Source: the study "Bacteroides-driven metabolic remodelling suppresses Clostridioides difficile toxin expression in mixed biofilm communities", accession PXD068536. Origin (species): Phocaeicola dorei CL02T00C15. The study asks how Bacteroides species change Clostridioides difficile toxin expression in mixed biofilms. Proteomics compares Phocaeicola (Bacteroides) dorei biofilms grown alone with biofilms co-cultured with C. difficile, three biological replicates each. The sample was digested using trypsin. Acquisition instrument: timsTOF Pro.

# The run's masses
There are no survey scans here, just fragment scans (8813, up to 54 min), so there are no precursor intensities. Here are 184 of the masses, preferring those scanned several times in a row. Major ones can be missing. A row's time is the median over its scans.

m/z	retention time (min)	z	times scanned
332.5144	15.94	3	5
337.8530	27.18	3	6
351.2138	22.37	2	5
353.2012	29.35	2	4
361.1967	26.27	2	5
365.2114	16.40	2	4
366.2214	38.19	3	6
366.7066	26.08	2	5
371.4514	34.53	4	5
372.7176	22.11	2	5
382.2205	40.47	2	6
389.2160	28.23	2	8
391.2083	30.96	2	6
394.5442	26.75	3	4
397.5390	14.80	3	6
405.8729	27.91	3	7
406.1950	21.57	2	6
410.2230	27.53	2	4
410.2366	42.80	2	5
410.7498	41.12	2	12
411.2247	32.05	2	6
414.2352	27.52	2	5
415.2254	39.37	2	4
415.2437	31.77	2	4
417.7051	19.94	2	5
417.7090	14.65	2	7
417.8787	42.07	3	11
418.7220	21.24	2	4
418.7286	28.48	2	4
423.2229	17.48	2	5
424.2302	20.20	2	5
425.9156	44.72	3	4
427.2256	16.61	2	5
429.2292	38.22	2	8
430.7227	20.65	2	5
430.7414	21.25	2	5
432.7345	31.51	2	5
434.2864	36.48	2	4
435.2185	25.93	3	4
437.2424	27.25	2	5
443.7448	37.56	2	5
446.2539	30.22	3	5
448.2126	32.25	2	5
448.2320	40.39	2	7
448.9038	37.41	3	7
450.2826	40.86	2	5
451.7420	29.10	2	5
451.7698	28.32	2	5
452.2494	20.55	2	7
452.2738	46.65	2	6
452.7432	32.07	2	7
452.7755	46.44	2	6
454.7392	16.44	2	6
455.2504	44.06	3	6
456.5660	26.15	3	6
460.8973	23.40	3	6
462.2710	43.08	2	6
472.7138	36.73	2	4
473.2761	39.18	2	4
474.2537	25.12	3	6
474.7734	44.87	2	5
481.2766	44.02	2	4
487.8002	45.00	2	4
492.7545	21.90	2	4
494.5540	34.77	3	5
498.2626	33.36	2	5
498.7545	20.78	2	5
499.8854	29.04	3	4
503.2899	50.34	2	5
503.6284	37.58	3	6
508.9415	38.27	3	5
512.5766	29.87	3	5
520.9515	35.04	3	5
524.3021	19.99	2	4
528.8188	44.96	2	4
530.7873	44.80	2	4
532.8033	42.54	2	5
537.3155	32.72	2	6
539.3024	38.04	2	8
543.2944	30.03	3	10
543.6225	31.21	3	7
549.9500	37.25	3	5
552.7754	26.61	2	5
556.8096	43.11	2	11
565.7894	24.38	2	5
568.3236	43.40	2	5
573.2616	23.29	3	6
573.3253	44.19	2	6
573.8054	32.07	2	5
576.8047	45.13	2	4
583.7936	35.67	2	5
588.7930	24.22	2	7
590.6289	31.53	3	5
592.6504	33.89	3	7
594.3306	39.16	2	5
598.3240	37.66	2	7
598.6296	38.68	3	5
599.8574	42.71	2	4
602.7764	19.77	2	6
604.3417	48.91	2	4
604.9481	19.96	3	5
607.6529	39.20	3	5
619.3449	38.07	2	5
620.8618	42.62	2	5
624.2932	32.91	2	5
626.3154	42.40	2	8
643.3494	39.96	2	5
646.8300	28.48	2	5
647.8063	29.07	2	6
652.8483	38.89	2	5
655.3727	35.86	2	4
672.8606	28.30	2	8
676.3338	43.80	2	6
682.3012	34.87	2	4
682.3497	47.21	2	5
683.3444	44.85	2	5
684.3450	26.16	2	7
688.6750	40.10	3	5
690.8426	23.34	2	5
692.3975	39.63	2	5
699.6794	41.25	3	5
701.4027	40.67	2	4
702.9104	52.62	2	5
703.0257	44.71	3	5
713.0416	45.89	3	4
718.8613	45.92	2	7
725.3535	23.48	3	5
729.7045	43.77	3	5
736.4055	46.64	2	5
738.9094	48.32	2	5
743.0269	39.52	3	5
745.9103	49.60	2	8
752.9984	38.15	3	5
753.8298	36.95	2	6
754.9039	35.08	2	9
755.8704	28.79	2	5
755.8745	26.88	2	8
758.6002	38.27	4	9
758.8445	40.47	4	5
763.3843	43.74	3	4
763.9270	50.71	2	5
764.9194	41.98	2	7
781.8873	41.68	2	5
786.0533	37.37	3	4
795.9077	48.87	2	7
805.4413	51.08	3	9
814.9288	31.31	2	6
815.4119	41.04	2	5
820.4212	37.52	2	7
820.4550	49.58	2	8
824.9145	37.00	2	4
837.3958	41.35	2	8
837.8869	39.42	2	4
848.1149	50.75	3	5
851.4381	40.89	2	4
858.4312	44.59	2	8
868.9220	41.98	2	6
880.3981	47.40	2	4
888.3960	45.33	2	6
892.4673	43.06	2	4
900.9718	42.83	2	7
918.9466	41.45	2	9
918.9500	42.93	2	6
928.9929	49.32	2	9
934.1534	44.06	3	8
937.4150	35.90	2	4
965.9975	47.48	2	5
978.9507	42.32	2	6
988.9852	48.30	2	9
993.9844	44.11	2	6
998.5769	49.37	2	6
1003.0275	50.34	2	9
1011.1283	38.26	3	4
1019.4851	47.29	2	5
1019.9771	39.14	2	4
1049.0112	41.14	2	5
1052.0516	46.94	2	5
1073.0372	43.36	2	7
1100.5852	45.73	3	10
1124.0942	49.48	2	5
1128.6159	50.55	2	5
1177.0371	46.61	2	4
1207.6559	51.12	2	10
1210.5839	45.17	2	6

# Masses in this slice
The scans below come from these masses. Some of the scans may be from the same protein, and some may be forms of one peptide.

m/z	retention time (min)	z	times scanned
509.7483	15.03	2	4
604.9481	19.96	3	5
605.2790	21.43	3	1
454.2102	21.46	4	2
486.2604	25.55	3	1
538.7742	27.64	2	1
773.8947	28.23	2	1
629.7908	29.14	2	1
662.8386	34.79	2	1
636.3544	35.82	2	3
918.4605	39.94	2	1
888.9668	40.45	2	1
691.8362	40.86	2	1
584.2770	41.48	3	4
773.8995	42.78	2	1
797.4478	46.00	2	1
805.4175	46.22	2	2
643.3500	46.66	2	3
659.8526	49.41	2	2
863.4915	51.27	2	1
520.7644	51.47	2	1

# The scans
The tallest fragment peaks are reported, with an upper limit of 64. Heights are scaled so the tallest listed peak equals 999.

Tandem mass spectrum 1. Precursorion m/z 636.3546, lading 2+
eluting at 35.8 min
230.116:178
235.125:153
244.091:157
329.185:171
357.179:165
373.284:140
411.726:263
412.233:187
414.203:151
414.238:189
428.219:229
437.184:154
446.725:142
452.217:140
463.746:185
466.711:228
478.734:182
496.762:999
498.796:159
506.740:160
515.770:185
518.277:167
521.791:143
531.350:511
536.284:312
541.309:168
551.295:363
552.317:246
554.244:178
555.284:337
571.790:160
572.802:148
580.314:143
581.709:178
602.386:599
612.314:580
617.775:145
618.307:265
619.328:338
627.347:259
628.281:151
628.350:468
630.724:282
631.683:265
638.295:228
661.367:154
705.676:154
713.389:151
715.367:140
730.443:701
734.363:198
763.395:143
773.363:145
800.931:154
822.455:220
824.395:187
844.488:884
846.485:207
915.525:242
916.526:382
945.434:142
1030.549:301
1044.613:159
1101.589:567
What it could be:
1. GIADANQAGTLLK	99%
Peak identities: 357.179 = b4, 373.284 = y3, 414.238 = y8-NH3^2+, 428.219 = b5, 515.770 = y10^2+, 531.350 = y5, 551.295 = y11^2+, 602.386 = y6, 627.347 = precursor-H2O^2+, 730.443 = y7, 844.488 = y8, 915.525 = y9, 1030.549 = y10, 1101.589 = y11

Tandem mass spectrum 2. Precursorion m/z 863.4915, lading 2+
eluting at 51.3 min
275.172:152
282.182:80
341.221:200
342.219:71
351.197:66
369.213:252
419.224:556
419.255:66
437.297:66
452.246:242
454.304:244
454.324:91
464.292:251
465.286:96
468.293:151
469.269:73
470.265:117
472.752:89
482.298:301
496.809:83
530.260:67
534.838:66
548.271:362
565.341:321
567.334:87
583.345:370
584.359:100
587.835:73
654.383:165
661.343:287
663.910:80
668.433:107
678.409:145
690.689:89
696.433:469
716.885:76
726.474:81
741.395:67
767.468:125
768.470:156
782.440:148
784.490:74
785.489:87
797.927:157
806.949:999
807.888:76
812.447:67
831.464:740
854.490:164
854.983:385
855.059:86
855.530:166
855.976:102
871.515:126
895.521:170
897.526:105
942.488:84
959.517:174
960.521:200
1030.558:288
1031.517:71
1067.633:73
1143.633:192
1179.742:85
What it could be:
1. IPASITLAQGLLESGAGK	99%
Peak identities: 275.172 = y3, 282.182 = b3, 341.221 = a4, 351.197 = b4-H2O, 369.213 = b4, 419.224 = y5, 454.304 = a5, 464.292 = b5-H2O, 470.265 = internal-PASIT, 482.298 = b5, 530.260 = y6-H2O, 548.271 = y6, 565.341 = b6-H2O, 583.345 = b6, 661.343 = y7, 668.433 = a7, 678.409 = b7-H2O, 696.433 = b7, 767.468 = b8, 806.949 = y17^2+, 831.464 = y9, 854.490 = precursor-H2O^2+, 854.983 = precursor-NH3^2+, 895.521 = b9, 942.488 = y10-NH3, 959.517 = y10, 960.521 = y10 13C, 1030.558 = y11, 1143.633 = y12

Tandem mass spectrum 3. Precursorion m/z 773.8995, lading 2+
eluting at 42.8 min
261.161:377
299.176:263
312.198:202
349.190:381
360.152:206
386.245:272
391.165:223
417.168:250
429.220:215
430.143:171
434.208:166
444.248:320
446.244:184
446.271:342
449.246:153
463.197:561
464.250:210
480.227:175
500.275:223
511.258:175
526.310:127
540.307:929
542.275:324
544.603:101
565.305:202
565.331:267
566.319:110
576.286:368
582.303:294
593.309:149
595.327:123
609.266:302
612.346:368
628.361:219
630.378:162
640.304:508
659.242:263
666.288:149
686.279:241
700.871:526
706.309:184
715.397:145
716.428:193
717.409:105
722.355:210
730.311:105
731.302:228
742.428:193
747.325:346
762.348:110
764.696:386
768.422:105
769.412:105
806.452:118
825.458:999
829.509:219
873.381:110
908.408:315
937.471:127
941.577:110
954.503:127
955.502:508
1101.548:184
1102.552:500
What it could be:
1. FIANFEGEVPGAAPK	99%
Peak identities: 261.161 = b2, 386.245 = y4, 391.165 = internal-NFE, 429.220 = b4-NH3, 446.244 = b4, 540.307 = y6, 542.275 = y11-H2O^2+, 576.286 = b5-NH3, 593.309 = b5, 722.355 = b6, 762.348 = b7-NH3, 768.422 = y8, 825.458 = y9, 908.408 = b8, 937.471 = y10-NH3, 954.503 = y10, 1101.548 = y11

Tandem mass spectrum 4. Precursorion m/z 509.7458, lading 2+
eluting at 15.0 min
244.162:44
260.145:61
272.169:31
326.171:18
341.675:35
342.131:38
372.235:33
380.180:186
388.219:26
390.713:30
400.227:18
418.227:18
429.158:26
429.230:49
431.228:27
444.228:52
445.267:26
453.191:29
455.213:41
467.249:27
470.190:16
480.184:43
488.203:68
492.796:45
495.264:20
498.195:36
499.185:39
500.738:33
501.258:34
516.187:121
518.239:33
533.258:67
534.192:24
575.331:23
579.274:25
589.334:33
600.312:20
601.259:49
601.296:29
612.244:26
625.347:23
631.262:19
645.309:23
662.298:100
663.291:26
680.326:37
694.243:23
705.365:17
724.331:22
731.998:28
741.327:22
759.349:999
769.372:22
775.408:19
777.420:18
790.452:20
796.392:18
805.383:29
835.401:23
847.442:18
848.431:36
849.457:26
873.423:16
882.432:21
What it could be:
1. MKPEDSSPK	99%
Peak identities: 244.162 = y2, 260.145 = b2, 342.131 = internal-PED, 380.180 = y7^2+, 400.227 = y4-H2O, 418.227 = y4, 429.158 = internal-PEDS, 444.228 = y8^2+, 500.738 = precursor-H2O^2+, 533.258 = y5, 601.259 = b5, 662.298 = y6, 741.327 = y7-H2O, 759.349 = y7

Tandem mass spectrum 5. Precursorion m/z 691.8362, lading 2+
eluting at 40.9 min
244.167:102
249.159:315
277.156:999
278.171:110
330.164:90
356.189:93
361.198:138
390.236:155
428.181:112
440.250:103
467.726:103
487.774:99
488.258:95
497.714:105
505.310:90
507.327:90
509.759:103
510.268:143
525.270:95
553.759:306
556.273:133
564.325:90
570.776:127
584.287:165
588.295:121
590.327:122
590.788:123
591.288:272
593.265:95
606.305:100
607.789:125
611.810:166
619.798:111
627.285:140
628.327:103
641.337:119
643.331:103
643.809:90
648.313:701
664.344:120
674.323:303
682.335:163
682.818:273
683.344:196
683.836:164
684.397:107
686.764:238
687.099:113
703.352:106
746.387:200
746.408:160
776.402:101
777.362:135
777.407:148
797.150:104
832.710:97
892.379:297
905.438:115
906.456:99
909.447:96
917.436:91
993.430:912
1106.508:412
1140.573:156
What it could be:
1. YLITDEGTEWR	99%
Peak identities: 249.159 = a2, 277.156 = b2, 330.164 = internal-ITD, 361.198 = y2, 390.236 = b3, 553.759 = y9^2+, 588.295 = b5-H2O, 591.288 = y4, 606.305 = b5, 648.313 = y5, 682.818 = precursor-H2O^2+, 777.362 = y6, 892.379 = y7, 993.430 = y8, 1106.508 = y9

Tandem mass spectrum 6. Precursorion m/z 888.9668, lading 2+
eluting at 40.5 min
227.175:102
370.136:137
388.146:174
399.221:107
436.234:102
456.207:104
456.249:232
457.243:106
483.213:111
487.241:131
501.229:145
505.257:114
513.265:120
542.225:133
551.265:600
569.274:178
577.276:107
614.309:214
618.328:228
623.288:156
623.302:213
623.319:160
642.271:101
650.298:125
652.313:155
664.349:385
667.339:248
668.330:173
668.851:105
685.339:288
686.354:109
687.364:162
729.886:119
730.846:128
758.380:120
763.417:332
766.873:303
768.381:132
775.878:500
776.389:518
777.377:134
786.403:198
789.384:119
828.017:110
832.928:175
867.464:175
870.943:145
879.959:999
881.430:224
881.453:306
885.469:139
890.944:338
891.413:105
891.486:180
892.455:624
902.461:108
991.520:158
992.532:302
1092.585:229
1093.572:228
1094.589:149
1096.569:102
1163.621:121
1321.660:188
What it could be:
1. LINDGTATVEVLDTTSK	99%
Peak identities: 227.175 = b2, 388.146 = internal-NDGT, 436.234 = y4, 456.249 = b4, 513.265 = b5, 551.265 = y5, 614.309 = b6, 664.349 = y6, 667.339 = b7-H2O, 668.330 = b7-NH3, 685.339 = b7, 763.417 = y7, 766.873 = y15-H2O^2+, 768.381 = b8-H2O, 775.878 = y15^2+, 786.403 = b8, 867.464 = b9-H2O, 879.959 = precursor-H2O^2+, 885.469 = b9, 892.455 = y8, 991.520 = y9, 1092.585 = y10, 1096.569 = b11-NH3, 1163.621 = y11, 1321.660 = y13

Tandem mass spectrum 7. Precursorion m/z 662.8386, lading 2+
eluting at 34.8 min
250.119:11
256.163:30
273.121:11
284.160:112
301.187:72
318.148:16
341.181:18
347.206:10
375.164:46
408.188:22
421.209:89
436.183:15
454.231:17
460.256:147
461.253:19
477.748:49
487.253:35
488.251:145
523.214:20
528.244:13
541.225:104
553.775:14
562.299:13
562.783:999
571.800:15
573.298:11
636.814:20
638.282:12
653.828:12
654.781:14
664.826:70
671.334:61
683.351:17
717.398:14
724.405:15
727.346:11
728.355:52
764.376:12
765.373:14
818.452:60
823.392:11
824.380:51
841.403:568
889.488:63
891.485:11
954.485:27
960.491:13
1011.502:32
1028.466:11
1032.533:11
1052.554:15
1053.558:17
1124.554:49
What it could be:
1. ASNYATRPVAQF	90%
Peak identities: 273.121 = b3, 408.188 = a4, 436.183 = b4, 653.828 = precursor-H2O^2+, 717.398 = y6, 764.376 = b7, 818.452 = y7, 889.488 = y8, 960.491 = b9, 1052.554 = y9, 1053.558 = y9 13C

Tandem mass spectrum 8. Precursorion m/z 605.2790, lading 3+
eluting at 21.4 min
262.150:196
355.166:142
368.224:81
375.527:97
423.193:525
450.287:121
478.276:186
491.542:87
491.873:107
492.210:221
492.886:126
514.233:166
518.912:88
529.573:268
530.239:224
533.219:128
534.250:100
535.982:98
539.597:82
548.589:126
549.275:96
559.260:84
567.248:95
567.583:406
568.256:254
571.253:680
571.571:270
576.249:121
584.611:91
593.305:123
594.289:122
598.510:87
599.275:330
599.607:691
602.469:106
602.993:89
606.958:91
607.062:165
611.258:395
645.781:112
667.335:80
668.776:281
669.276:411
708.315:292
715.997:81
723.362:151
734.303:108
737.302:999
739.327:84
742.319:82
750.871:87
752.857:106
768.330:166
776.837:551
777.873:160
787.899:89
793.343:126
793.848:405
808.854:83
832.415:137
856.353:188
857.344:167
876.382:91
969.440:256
What it could be:
1. INIHN[Deamidated]NFDHHGHDSR	99%
Peak identities: 262.150 = y2, 423.193 = y7^2+, 478.276 = b4, 491.873 = y12^3+, 514.233 = y4, 567.583 = y14^3+, 571.253 = y5, 593.305 = b5, 599.275 = precursor-H2O^3+, 599.607 = precursor-NH3^3+, 611.258 = y10^2+, 668.776 = y11^2+, 669.276 = y11^2+ 13C, 708.315 = y6, 737.302 = y12^2+, 768.330 = b13-NH3^2+, 776.837 = b13^2+, 793.848 = y13^2+, 969.440 = b8

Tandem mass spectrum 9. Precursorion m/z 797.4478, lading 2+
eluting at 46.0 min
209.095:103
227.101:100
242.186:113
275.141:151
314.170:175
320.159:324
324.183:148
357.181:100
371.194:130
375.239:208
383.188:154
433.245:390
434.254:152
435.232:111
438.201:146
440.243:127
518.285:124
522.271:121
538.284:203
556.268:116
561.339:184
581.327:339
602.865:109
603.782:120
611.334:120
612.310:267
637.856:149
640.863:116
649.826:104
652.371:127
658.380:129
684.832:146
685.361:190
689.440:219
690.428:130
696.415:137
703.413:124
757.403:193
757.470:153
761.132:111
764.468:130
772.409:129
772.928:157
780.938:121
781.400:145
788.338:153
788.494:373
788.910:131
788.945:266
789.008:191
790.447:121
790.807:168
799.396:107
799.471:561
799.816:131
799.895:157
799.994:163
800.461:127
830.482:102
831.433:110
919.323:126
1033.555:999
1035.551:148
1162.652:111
What it could be:
1. GYVLKPGDIIYLDK	98%
Peak identities: 320.159 = b3, 433.245 = b4, 440.243 = y7^2+, 538.284 = y4, 561.339 = b5, 581.327 = y10^2+, 658.380 = b6, 788.945 = precursor-NH3^2+, 1033.555 = y9

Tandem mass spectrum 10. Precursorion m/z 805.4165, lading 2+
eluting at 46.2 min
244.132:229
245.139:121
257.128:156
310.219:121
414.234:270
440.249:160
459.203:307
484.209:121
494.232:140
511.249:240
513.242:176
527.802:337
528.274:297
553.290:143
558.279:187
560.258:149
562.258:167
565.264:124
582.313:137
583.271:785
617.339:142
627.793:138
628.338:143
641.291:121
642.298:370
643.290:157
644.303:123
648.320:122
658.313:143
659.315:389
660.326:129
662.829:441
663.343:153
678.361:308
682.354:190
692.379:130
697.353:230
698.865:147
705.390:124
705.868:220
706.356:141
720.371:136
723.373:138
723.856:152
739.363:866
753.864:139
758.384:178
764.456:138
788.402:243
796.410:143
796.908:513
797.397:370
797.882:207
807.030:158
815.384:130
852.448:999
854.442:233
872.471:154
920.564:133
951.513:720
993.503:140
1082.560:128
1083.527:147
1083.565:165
What it could be:
1. SLVNNMVIGVSEGYK	99%
Peak identities: 414.234 = b4, 459.203 = internal-VNNM, 511.249 = b5-NH3, 528.274 = b5, 565.264 = y5-H2O, 583.271 = y5, 642.298 = b6-NH3, 659.315 = b6, 739.363 = y7, 758.384 = b7, 796.410 = precursor-H2O^2+, 796.908 = precursor-NH3^2+, 852.448 = y8, 854.442 = b8-NH3, 951.513 = y9, 1082.560 = y10, 1083.565 = y10 13C

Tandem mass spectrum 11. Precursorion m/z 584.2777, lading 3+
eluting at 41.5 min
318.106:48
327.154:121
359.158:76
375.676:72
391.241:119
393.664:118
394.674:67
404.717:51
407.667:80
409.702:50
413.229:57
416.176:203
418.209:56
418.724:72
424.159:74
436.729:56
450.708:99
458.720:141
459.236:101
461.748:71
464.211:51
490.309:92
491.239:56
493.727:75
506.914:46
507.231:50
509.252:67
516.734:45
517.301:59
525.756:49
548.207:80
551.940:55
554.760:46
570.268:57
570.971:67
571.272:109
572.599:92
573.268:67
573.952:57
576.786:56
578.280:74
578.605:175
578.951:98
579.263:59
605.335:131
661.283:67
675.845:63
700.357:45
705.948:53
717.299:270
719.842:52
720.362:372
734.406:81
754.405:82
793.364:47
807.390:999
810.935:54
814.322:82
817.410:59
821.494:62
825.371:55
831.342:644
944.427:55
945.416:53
What it could be:
1. GVHFEM[Oxidation]NLSDDVMLK	99%
Peak identities: 359.158 = b6^2+, 391.241 = y3, 407.667 = b7-NH3^2+, 416.176 = b7^2+, 464.211 = b8-NH3^2+, 490.309 = y4, 507.231 = b9-H2O^2+, 509.252 = y9-NH3^2+, 570.268 = b5, 578.280 = precursor-H2O^3+, 578.605 = precursor-NH3^3+, 605.335 = y5, 717.299 = b6, 720.362 = y6, 807.390 = y7, 814.322 = b7-NH3, 831.342 = b7, 944.427 = b8

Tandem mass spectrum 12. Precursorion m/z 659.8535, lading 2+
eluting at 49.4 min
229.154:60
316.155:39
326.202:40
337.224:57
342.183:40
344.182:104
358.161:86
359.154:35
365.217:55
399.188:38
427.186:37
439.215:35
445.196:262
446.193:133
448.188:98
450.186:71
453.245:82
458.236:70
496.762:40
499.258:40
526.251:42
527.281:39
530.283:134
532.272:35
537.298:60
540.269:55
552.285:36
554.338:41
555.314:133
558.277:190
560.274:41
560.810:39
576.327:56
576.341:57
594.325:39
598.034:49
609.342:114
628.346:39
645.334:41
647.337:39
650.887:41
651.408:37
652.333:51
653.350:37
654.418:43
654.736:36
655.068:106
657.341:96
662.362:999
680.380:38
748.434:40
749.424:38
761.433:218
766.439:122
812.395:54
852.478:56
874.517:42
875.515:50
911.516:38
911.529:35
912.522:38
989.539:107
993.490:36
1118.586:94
What it could be:
1. SIEDLVPNYLR	99%
Peak identities: 358.161 = internal-IED, 427.186 = b4-H2O, 445.196 = b4, 530.283 = a5, 540.269 = b5-H2O, 558.277 = b5, 645.334 = y5-NH3, 657.341 = b6, 662.362 = y5, 761.433 = y6, 874.517 = y7, 989.539 = y8, 1118.586 = y9

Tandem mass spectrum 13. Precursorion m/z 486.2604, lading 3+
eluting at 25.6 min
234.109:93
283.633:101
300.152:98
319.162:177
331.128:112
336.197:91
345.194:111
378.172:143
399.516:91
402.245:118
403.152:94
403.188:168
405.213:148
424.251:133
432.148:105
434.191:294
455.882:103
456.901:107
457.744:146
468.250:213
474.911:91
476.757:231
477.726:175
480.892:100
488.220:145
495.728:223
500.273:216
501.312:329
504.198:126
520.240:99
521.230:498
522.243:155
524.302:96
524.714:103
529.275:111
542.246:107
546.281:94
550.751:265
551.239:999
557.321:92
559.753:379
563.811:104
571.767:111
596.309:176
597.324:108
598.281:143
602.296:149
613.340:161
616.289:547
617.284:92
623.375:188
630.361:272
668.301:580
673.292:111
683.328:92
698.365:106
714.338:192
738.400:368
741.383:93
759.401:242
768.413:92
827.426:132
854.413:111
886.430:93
What it could be:
1. LKEEPTEEVQVR	99%
Peak identities: 402.245 = y3, 405.213 = b7-H2O^2+, 500.273 = b4, 501.312 = y4, 597.324 = b5, 613.340 = y5-NH3, 630.361 = y5, 698.365 = b6, 741.383 = y6-H2O, 759.401 = y6, 827.426 = b7

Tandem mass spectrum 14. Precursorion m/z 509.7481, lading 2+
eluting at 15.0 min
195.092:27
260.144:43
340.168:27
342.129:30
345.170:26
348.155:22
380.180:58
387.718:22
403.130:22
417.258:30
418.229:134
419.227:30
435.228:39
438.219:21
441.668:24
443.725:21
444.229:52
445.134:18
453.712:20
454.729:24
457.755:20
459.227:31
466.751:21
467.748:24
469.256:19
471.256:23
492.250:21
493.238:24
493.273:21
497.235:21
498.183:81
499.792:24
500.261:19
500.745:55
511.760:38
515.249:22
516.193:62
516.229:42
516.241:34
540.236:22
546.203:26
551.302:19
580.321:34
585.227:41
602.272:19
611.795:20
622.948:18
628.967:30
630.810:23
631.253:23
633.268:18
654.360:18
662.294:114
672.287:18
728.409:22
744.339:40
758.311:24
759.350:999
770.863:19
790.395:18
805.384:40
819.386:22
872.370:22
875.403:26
The same precursor as scan 4 and at about the same time. The peaks in common include scan 4's b2, y4, y6, y7, y7^2+ and y8^2+.
What it could be:
1. MKPEDSSPK	98%
Peak identities: 260.144 = b2, 340.168 = b3-NH3, 342.129 = internal-PED, 380.180 = y7^2+, 418.229 = y4, 435.228 = y8-H2O^2+, 444.229 = y8^2+, 500.745 = precursor-H2O^2+, 515.249 = y5-H2O, 516.193 = internal-PEDSS, 516.229 = y5-NH3, 662.294 = y6, 758.311 = b7-NH3, 759.350 = y7, 872.370 = b8

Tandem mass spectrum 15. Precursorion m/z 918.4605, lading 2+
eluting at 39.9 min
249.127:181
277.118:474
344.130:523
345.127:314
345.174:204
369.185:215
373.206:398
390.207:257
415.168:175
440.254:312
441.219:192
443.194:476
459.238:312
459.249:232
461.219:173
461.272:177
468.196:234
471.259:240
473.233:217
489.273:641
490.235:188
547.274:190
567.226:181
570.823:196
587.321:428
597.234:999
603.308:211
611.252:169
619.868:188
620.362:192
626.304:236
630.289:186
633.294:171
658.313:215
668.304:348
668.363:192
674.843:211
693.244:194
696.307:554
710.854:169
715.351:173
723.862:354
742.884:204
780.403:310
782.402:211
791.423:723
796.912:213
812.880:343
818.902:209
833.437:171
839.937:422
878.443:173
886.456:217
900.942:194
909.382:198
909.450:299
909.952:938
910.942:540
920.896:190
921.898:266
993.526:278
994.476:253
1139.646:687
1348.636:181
What it could be:
1. EFIVNPYDDEKLPEK	90%
Peak identities: 249.127 = a2, 277.118 = b2, 373.206 = y3, 390.207 = b3, 471.259 = b4-H2O, 489.273 = b4, 603.308 = b5, 715.351 = y12-NH3^2+, 723.862 = y12^2+, 780.403 = y13^2+, 909.450 = precursor-H2O^2+, 909.952 = precursor-NH3^2+

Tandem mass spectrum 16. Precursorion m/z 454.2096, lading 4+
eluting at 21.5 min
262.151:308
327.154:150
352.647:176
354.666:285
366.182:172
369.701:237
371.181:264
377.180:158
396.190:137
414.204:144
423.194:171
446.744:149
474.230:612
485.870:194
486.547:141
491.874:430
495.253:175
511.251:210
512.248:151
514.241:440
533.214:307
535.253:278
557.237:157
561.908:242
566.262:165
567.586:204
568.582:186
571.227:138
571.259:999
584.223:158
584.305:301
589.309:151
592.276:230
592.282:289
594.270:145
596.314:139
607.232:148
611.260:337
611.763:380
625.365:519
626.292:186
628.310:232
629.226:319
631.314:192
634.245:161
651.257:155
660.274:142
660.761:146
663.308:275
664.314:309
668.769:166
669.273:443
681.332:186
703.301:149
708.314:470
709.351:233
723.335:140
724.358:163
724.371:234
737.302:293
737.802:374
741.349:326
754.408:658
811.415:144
The same neutral mass as scan 8, at another charge and at about the same time. Recurring here: scan 8's y5, y6, y7^2+, y10^2+, y11^2+, y12^2+, y12^3+ and y14^3+.
What it could be:
1. INIHN[Deamidated]NFDHHGHDSR	50%
2. INIHNN[Deamidated]FDHHGHDSR	30%
3. IN[Deamidated]IHNNFDHHGHDSR	10%
Peak identities, taking the likeliest candidate: 262.151 = y2, 354.666 = y6^2+, 377.180 = y3, 423.194 = y7^2+, 491.874 = y12^3+, 514.241 = y4, 567.586 = y14^3+, 571.259 = y5, 611.260 = y10^2+, 611.763 = y10^2+ 13C, 660.274 = y11-NH3^2+, 668.769 = y11^2+, 708.314 = y6, 737.302 = y12^2+, 737.802 = y12^2+ 13C

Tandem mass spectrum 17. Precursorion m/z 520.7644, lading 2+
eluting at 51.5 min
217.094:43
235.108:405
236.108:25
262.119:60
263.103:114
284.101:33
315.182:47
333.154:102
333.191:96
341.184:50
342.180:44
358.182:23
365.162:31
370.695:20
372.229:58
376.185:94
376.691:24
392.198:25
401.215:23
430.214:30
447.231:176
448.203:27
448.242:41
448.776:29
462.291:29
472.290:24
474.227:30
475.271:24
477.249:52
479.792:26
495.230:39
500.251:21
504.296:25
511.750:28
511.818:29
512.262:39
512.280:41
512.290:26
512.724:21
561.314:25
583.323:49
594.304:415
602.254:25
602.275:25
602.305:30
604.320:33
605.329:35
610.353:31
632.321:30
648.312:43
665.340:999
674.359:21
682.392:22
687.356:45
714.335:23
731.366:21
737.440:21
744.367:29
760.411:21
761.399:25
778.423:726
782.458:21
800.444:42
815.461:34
What it could be:
1. DFLAFNWK	99%
Peak identities: 235.108 = a2, 262.119 = internal-FN, 263.103 = b2, 315.182 = y2-H2O, 333.154 = internal-AFN, 333.191 = y2, 358.182 = b3-H2O, 376.185 = b3, 430.214 = y3-NH3, 447.231 = b4, 511.750 = precursor-H2O^2+, 594.304 = b5, 648.312 = y5-NH3, 665.340 = y5, 761.399 = y6-NH3, 778.423 = y6

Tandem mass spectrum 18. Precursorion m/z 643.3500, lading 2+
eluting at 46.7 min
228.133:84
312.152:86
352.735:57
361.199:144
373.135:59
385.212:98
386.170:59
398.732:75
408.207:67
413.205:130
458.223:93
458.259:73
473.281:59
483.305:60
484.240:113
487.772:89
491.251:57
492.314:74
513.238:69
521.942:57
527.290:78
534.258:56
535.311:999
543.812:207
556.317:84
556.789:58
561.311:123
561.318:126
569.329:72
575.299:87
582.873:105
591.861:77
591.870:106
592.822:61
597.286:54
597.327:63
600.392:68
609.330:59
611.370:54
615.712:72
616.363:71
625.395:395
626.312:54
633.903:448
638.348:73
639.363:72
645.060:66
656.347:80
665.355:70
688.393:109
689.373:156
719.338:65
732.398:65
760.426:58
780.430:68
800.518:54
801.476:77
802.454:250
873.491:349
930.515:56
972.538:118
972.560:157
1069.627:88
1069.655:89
What it could be:
1. TDPVAIQSIWR	99%
Peak identities: 361.199 = y2, 413.205 = b4, 484.240 = b5, 535.311 = y9^2+, 561.311 = y4, 569.329 = a6, 592.822 = y10^2+, 597.327 = b6, 689.373 = y5, 802.454 = y6, 873.491 = y7, 972.560 = y8, 1069.627 = y9

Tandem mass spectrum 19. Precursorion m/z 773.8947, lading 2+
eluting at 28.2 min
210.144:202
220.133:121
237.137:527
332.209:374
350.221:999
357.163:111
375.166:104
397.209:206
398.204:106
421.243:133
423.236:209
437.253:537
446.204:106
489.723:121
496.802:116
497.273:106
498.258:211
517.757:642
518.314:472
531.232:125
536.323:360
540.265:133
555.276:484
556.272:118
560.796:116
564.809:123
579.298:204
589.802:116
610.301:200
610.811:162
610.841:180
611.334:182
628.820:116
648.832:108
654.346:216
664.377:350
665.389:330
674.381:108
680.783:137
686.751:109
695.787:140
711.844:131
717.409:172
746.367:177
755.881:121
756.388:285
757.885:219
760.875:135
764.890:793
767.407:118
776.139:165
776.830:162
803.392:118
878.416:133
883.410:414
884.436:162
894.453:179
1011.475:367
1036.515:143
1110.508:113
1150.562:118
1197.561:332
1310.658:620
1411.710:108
What it could be:
1. HVISVQNDVGTSYK	99%
Peak identities: 237.137 = b2, 332.209 = b3-H2O, 350.221 = b3, 397.209 = y3, 437.253 = b4, 498.258 = y4, 518.314 = b5-H2O, 536.323 = b5, 555.276 = y5, 610.301 = b12-H2O^2+, 610.811 = b12-NH3^2+, 654.346 = y6, 664.377 = b6, 764.890 = precursor-H2O^2+, 883.410 = y8, 1011.475 = y9, 1197.561 = y11, 1310.658 = y12

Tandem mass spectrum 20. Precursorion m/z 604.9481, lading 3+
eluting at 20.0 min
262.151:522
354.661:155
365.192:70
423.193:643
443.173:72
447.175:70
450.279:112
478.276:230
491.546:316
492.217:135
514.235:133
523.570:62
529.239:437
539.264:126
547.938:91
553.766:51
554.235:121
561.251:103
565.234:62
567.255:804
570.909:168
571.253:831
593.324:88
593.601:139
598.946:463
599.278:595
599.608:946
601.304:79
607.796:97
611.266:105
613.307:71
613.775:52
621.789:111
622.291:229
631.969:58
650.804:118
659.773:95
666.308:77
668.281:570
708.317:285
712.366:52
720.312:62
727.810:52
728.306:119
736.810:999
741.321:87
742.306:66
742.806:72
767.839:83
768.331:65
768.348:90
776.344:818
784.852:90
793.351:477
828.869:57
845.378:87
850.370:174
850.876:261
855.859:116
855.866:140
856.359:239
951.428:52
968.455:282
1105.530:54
Relative to scan 8, this peptide measures about 0.99 Da lighter. Shared peaks include that scan's b4, y2, y4, y5, y6, y7^2+ and y10^2+. Moved by the same mass, divided by the ion's charge: that scan's b8 to 968.455, b13^2+ to 776.344, y11^2+ to 668.281, y12^2+ to 736.810, y12^3+ to 491.546.
What it could be:
1. INIHNNFDHHGHDSR	99%
Peak identities: 262.151 = y2, 354.661 = y6^2+, 365.192 = internal-NIH, 423.193 = y7^2+, 447.175 = internal-DHHG, 450.279 = a4, 478.276 = b4, 491.546 = y12^3+, 514.235 = y4, 529.239 = y13^3+, 554.235 = y9^2+, 567.255 = y14^3+, 571.253 = y5, 598.946 = precursor-H2O^3+, 599.278 = precursor-H2O^3+ 13C, 599.608 = precursor-H2O^3+ 13C2, 611.266 = y10^2+, 621.789 = b10^2+, 659.773 = y11-NH3^2+, 668.281 = y11^2+, 708.317 = y6, 727.810 = y12-H2O^2+, 736.810 = y12^2+, 776.344 = b13^2+, 793.351 = y13^2+, 845.378 = y7, 850.370 = y14^2+, 850.876 = y14^2+ 13C, 951.428 = b8-NH3, 968.455 = b8

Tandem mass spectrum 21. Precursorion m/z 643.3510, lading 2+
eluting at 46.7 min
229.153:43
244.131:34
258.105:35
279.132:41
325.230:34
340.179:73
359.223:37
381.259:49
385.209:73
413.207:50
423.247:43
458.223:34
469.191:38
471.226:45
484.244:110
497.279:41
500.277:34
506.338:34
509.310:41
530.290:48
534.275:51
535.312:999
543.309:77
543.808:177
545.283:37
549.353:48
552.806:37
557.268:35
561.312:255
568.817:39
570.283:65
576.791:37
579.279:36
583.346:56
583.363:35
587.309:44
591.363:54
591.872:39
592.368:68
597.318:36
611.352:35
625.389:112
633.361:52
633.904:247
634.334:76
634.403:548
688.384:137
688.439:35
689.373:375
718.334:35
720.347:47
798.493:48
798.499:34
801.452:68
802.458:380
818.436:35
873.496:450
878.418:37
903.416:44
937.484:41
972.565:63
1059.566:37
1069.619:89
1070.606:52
Same precursor as scan 18 and at about the same time. The peaks in common include scan 18's b5, y4, y5, y6, y7, y8, y9 and y9^2+.
What it could be:
1. TDPVAIQSIWR	99%
Peak identities: 385.209 = a4, 413.207 = b4, 484.244 = b5, 509.310 = internal-PVAIQ, 535.312 = y9^2+, 543.309 = y4-H2O, 561.312 = y4, 689.373 = y5, 802.458 = y6, 873.496 = y7, 972.565 = y8, 1069.619 = y9

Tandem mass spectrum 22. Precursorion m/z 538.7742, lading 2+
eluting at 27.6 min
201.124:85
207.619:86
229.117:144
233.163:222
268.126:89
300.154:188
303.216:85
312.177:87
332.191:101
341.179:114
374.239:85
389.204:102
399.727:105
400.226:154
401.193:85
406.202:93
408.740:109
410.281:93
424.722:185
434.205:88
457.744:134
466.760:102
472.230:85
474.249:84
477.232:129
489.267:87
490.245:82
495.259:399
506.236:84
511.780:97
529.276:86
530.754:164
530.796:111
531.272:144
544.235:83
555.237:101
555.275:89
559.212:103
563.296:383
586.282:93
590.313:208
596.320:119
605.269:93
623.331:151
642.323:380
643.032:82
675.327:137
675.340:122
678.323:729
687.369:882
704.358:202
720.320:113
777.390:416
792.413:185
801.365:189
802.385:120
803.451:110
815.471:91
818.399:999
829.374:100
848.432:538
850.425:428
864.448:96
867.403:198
What it could be:
1. DLAVDEMKR	70%
2. something else	30%
Peak identities: 201.124 = a2, 229.117 = b2, 300.154 = b3, 303.216 = y2, 389.204 = y6^2+, 424.722 = y7^2+, 563.296 = y4, 678.323 = y5, 777.390 = y6, 848.432 = y7

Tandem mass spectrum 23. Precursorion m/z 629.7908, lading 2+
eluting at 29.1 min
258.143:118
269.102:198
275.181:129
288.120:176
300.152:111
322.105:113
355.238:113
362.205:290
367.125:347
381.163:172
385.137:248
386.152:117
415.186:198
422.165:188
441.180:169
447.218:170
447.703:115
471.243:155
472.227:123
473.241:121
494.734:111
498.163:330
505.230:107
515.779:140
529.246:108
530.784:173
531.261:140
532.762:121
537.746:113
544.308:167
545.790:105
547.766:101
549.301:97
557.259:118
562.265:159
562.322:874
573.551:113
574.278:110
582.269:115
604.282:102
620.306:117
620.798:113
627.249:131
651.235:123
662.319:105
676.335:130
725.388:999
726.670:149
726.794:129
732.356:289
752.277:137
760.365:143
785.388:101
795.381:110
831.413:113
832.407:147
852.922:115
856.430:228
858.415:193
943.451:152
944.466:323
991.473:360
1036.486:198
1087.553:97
What it could be:
1. EGESMYSISQK	90%
Peak identities: 258.143 = y2-NH3, 288.120 = a3, 362.205 = y3, 385.137 = b4-H2O, 472.227 = y8^2+, 544.308 = y5-H2O, 562.322 = y5, 725.388 = y6, 856.430 = y7, 943.451 = y8

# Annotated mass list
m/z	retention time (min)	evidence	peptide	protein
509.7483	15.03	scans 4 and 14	MKPEDSSPK	Peptidoglycan hydrolase (A0A0K2HKC9)
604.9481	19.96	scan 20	INIHNNFDHHGHDSR	DUF4625 domain-containing protein (A0AB35C652)
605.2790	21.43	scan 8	INIHN[Deamidated]NFDHHGHDSR	DUF4625 domain-containing protein (A0AB35C652)
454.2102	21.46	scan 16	INIHN[Deamidated]NFDHHGHDSR (site uncertain)	DUF4625 domain-containing protein (A0AB35C652)
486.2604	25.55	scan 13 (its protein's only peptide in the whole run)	LKEEPTEEVQVR	Peptidase (A0A412ZCU4) (rests on one peptide)
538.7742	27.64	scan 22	DLAVDEMKR (uncertain)	Peptidoglycan hydrolase (A0A0K2HKC9), if the peptide is right
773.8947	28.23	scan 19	HVISVQNDVGTSYK	Biopolymer transporter ExbD (A0A076IW69)
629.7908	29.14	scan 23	EGESMYSISQK	Peptidoglycan hydrolase (A0A0K2HKC9)
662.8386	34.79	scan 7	ASNYATRPVAQF	DUF1566 domain-containing protein (A0AA95HPQ4)
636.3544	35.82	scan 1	GIADANQAGTLLK	gpmA
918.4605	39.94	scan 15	EFIVNPYDDEKLPEK	Biopolymer transporter ExbD (A0A076IW69)
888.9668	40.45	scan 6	LINDGTATVEVLDTTSK	Nucleotidyltransferase (A0A076ITC6)
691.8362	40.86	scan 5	YLITDEGTEWR	NigD-like protein (A0A4Q5HN02)
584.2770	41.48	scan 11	GVHFEM[Oxidation]NLSDDVMLK	DUF4625 domain-containing protein (A0AB35C652)
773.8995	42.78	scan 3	FIANFEGEVPGAAPK	luxS
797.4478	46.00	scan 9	GYVLKPGDIIYLDK	Peptidoglycan hydrolase (A0A0K2HKC9)
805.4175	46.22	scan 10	SLVNNMVIGVSEGYK	rplF
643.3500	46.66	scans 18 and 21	TDPVAIQSIWR	NigD-like protein (A0A4Q5HN02)
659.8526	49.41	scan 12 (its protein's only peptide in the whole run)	SIEDLVPNYLR	Xanthan lyase (A0A1Y3ZQY4) (rests on one peptide)
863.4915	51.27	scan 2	IPASITLAQGLLESGAGK	Peptidoglycan hydrolase (A0A0K2HKC9)
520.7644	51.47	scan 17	DFLAFNWK	Lipoprotein (A0A076IYN6)

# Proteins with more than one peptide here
- Scans 2, 4, 9, 14 and 23: 4 peptides of Peptidoglycan hydrolase (CE91St7_26300, A0A0K2HKC9). These scans cover residues 51-68, 229-242, 258-268 and 282-290 of its 298 residues. Scan 22 may belong here too.
- Scans 5, 18 and 21: 2 peptides of NigD-like protein (F2Y51_16280, A0A4Q5HN02). These scans cover residues 45-55 and 114-124 of its 216 residues.
- Scans 8, 11, 16 and 20: 2 peptides of DUF4625 domain-containing protein (KSU80_09380, A0AB35C652). These scans cover residues 54-68 and 72-86 of its 164 residues.
- Scans 15 and 19: 2 peptides of Biopolymer transporter ExbD (CE91St7_22830, A0A076IW69). These scans cover residues 93-107 and 124-137 of its 196 residues.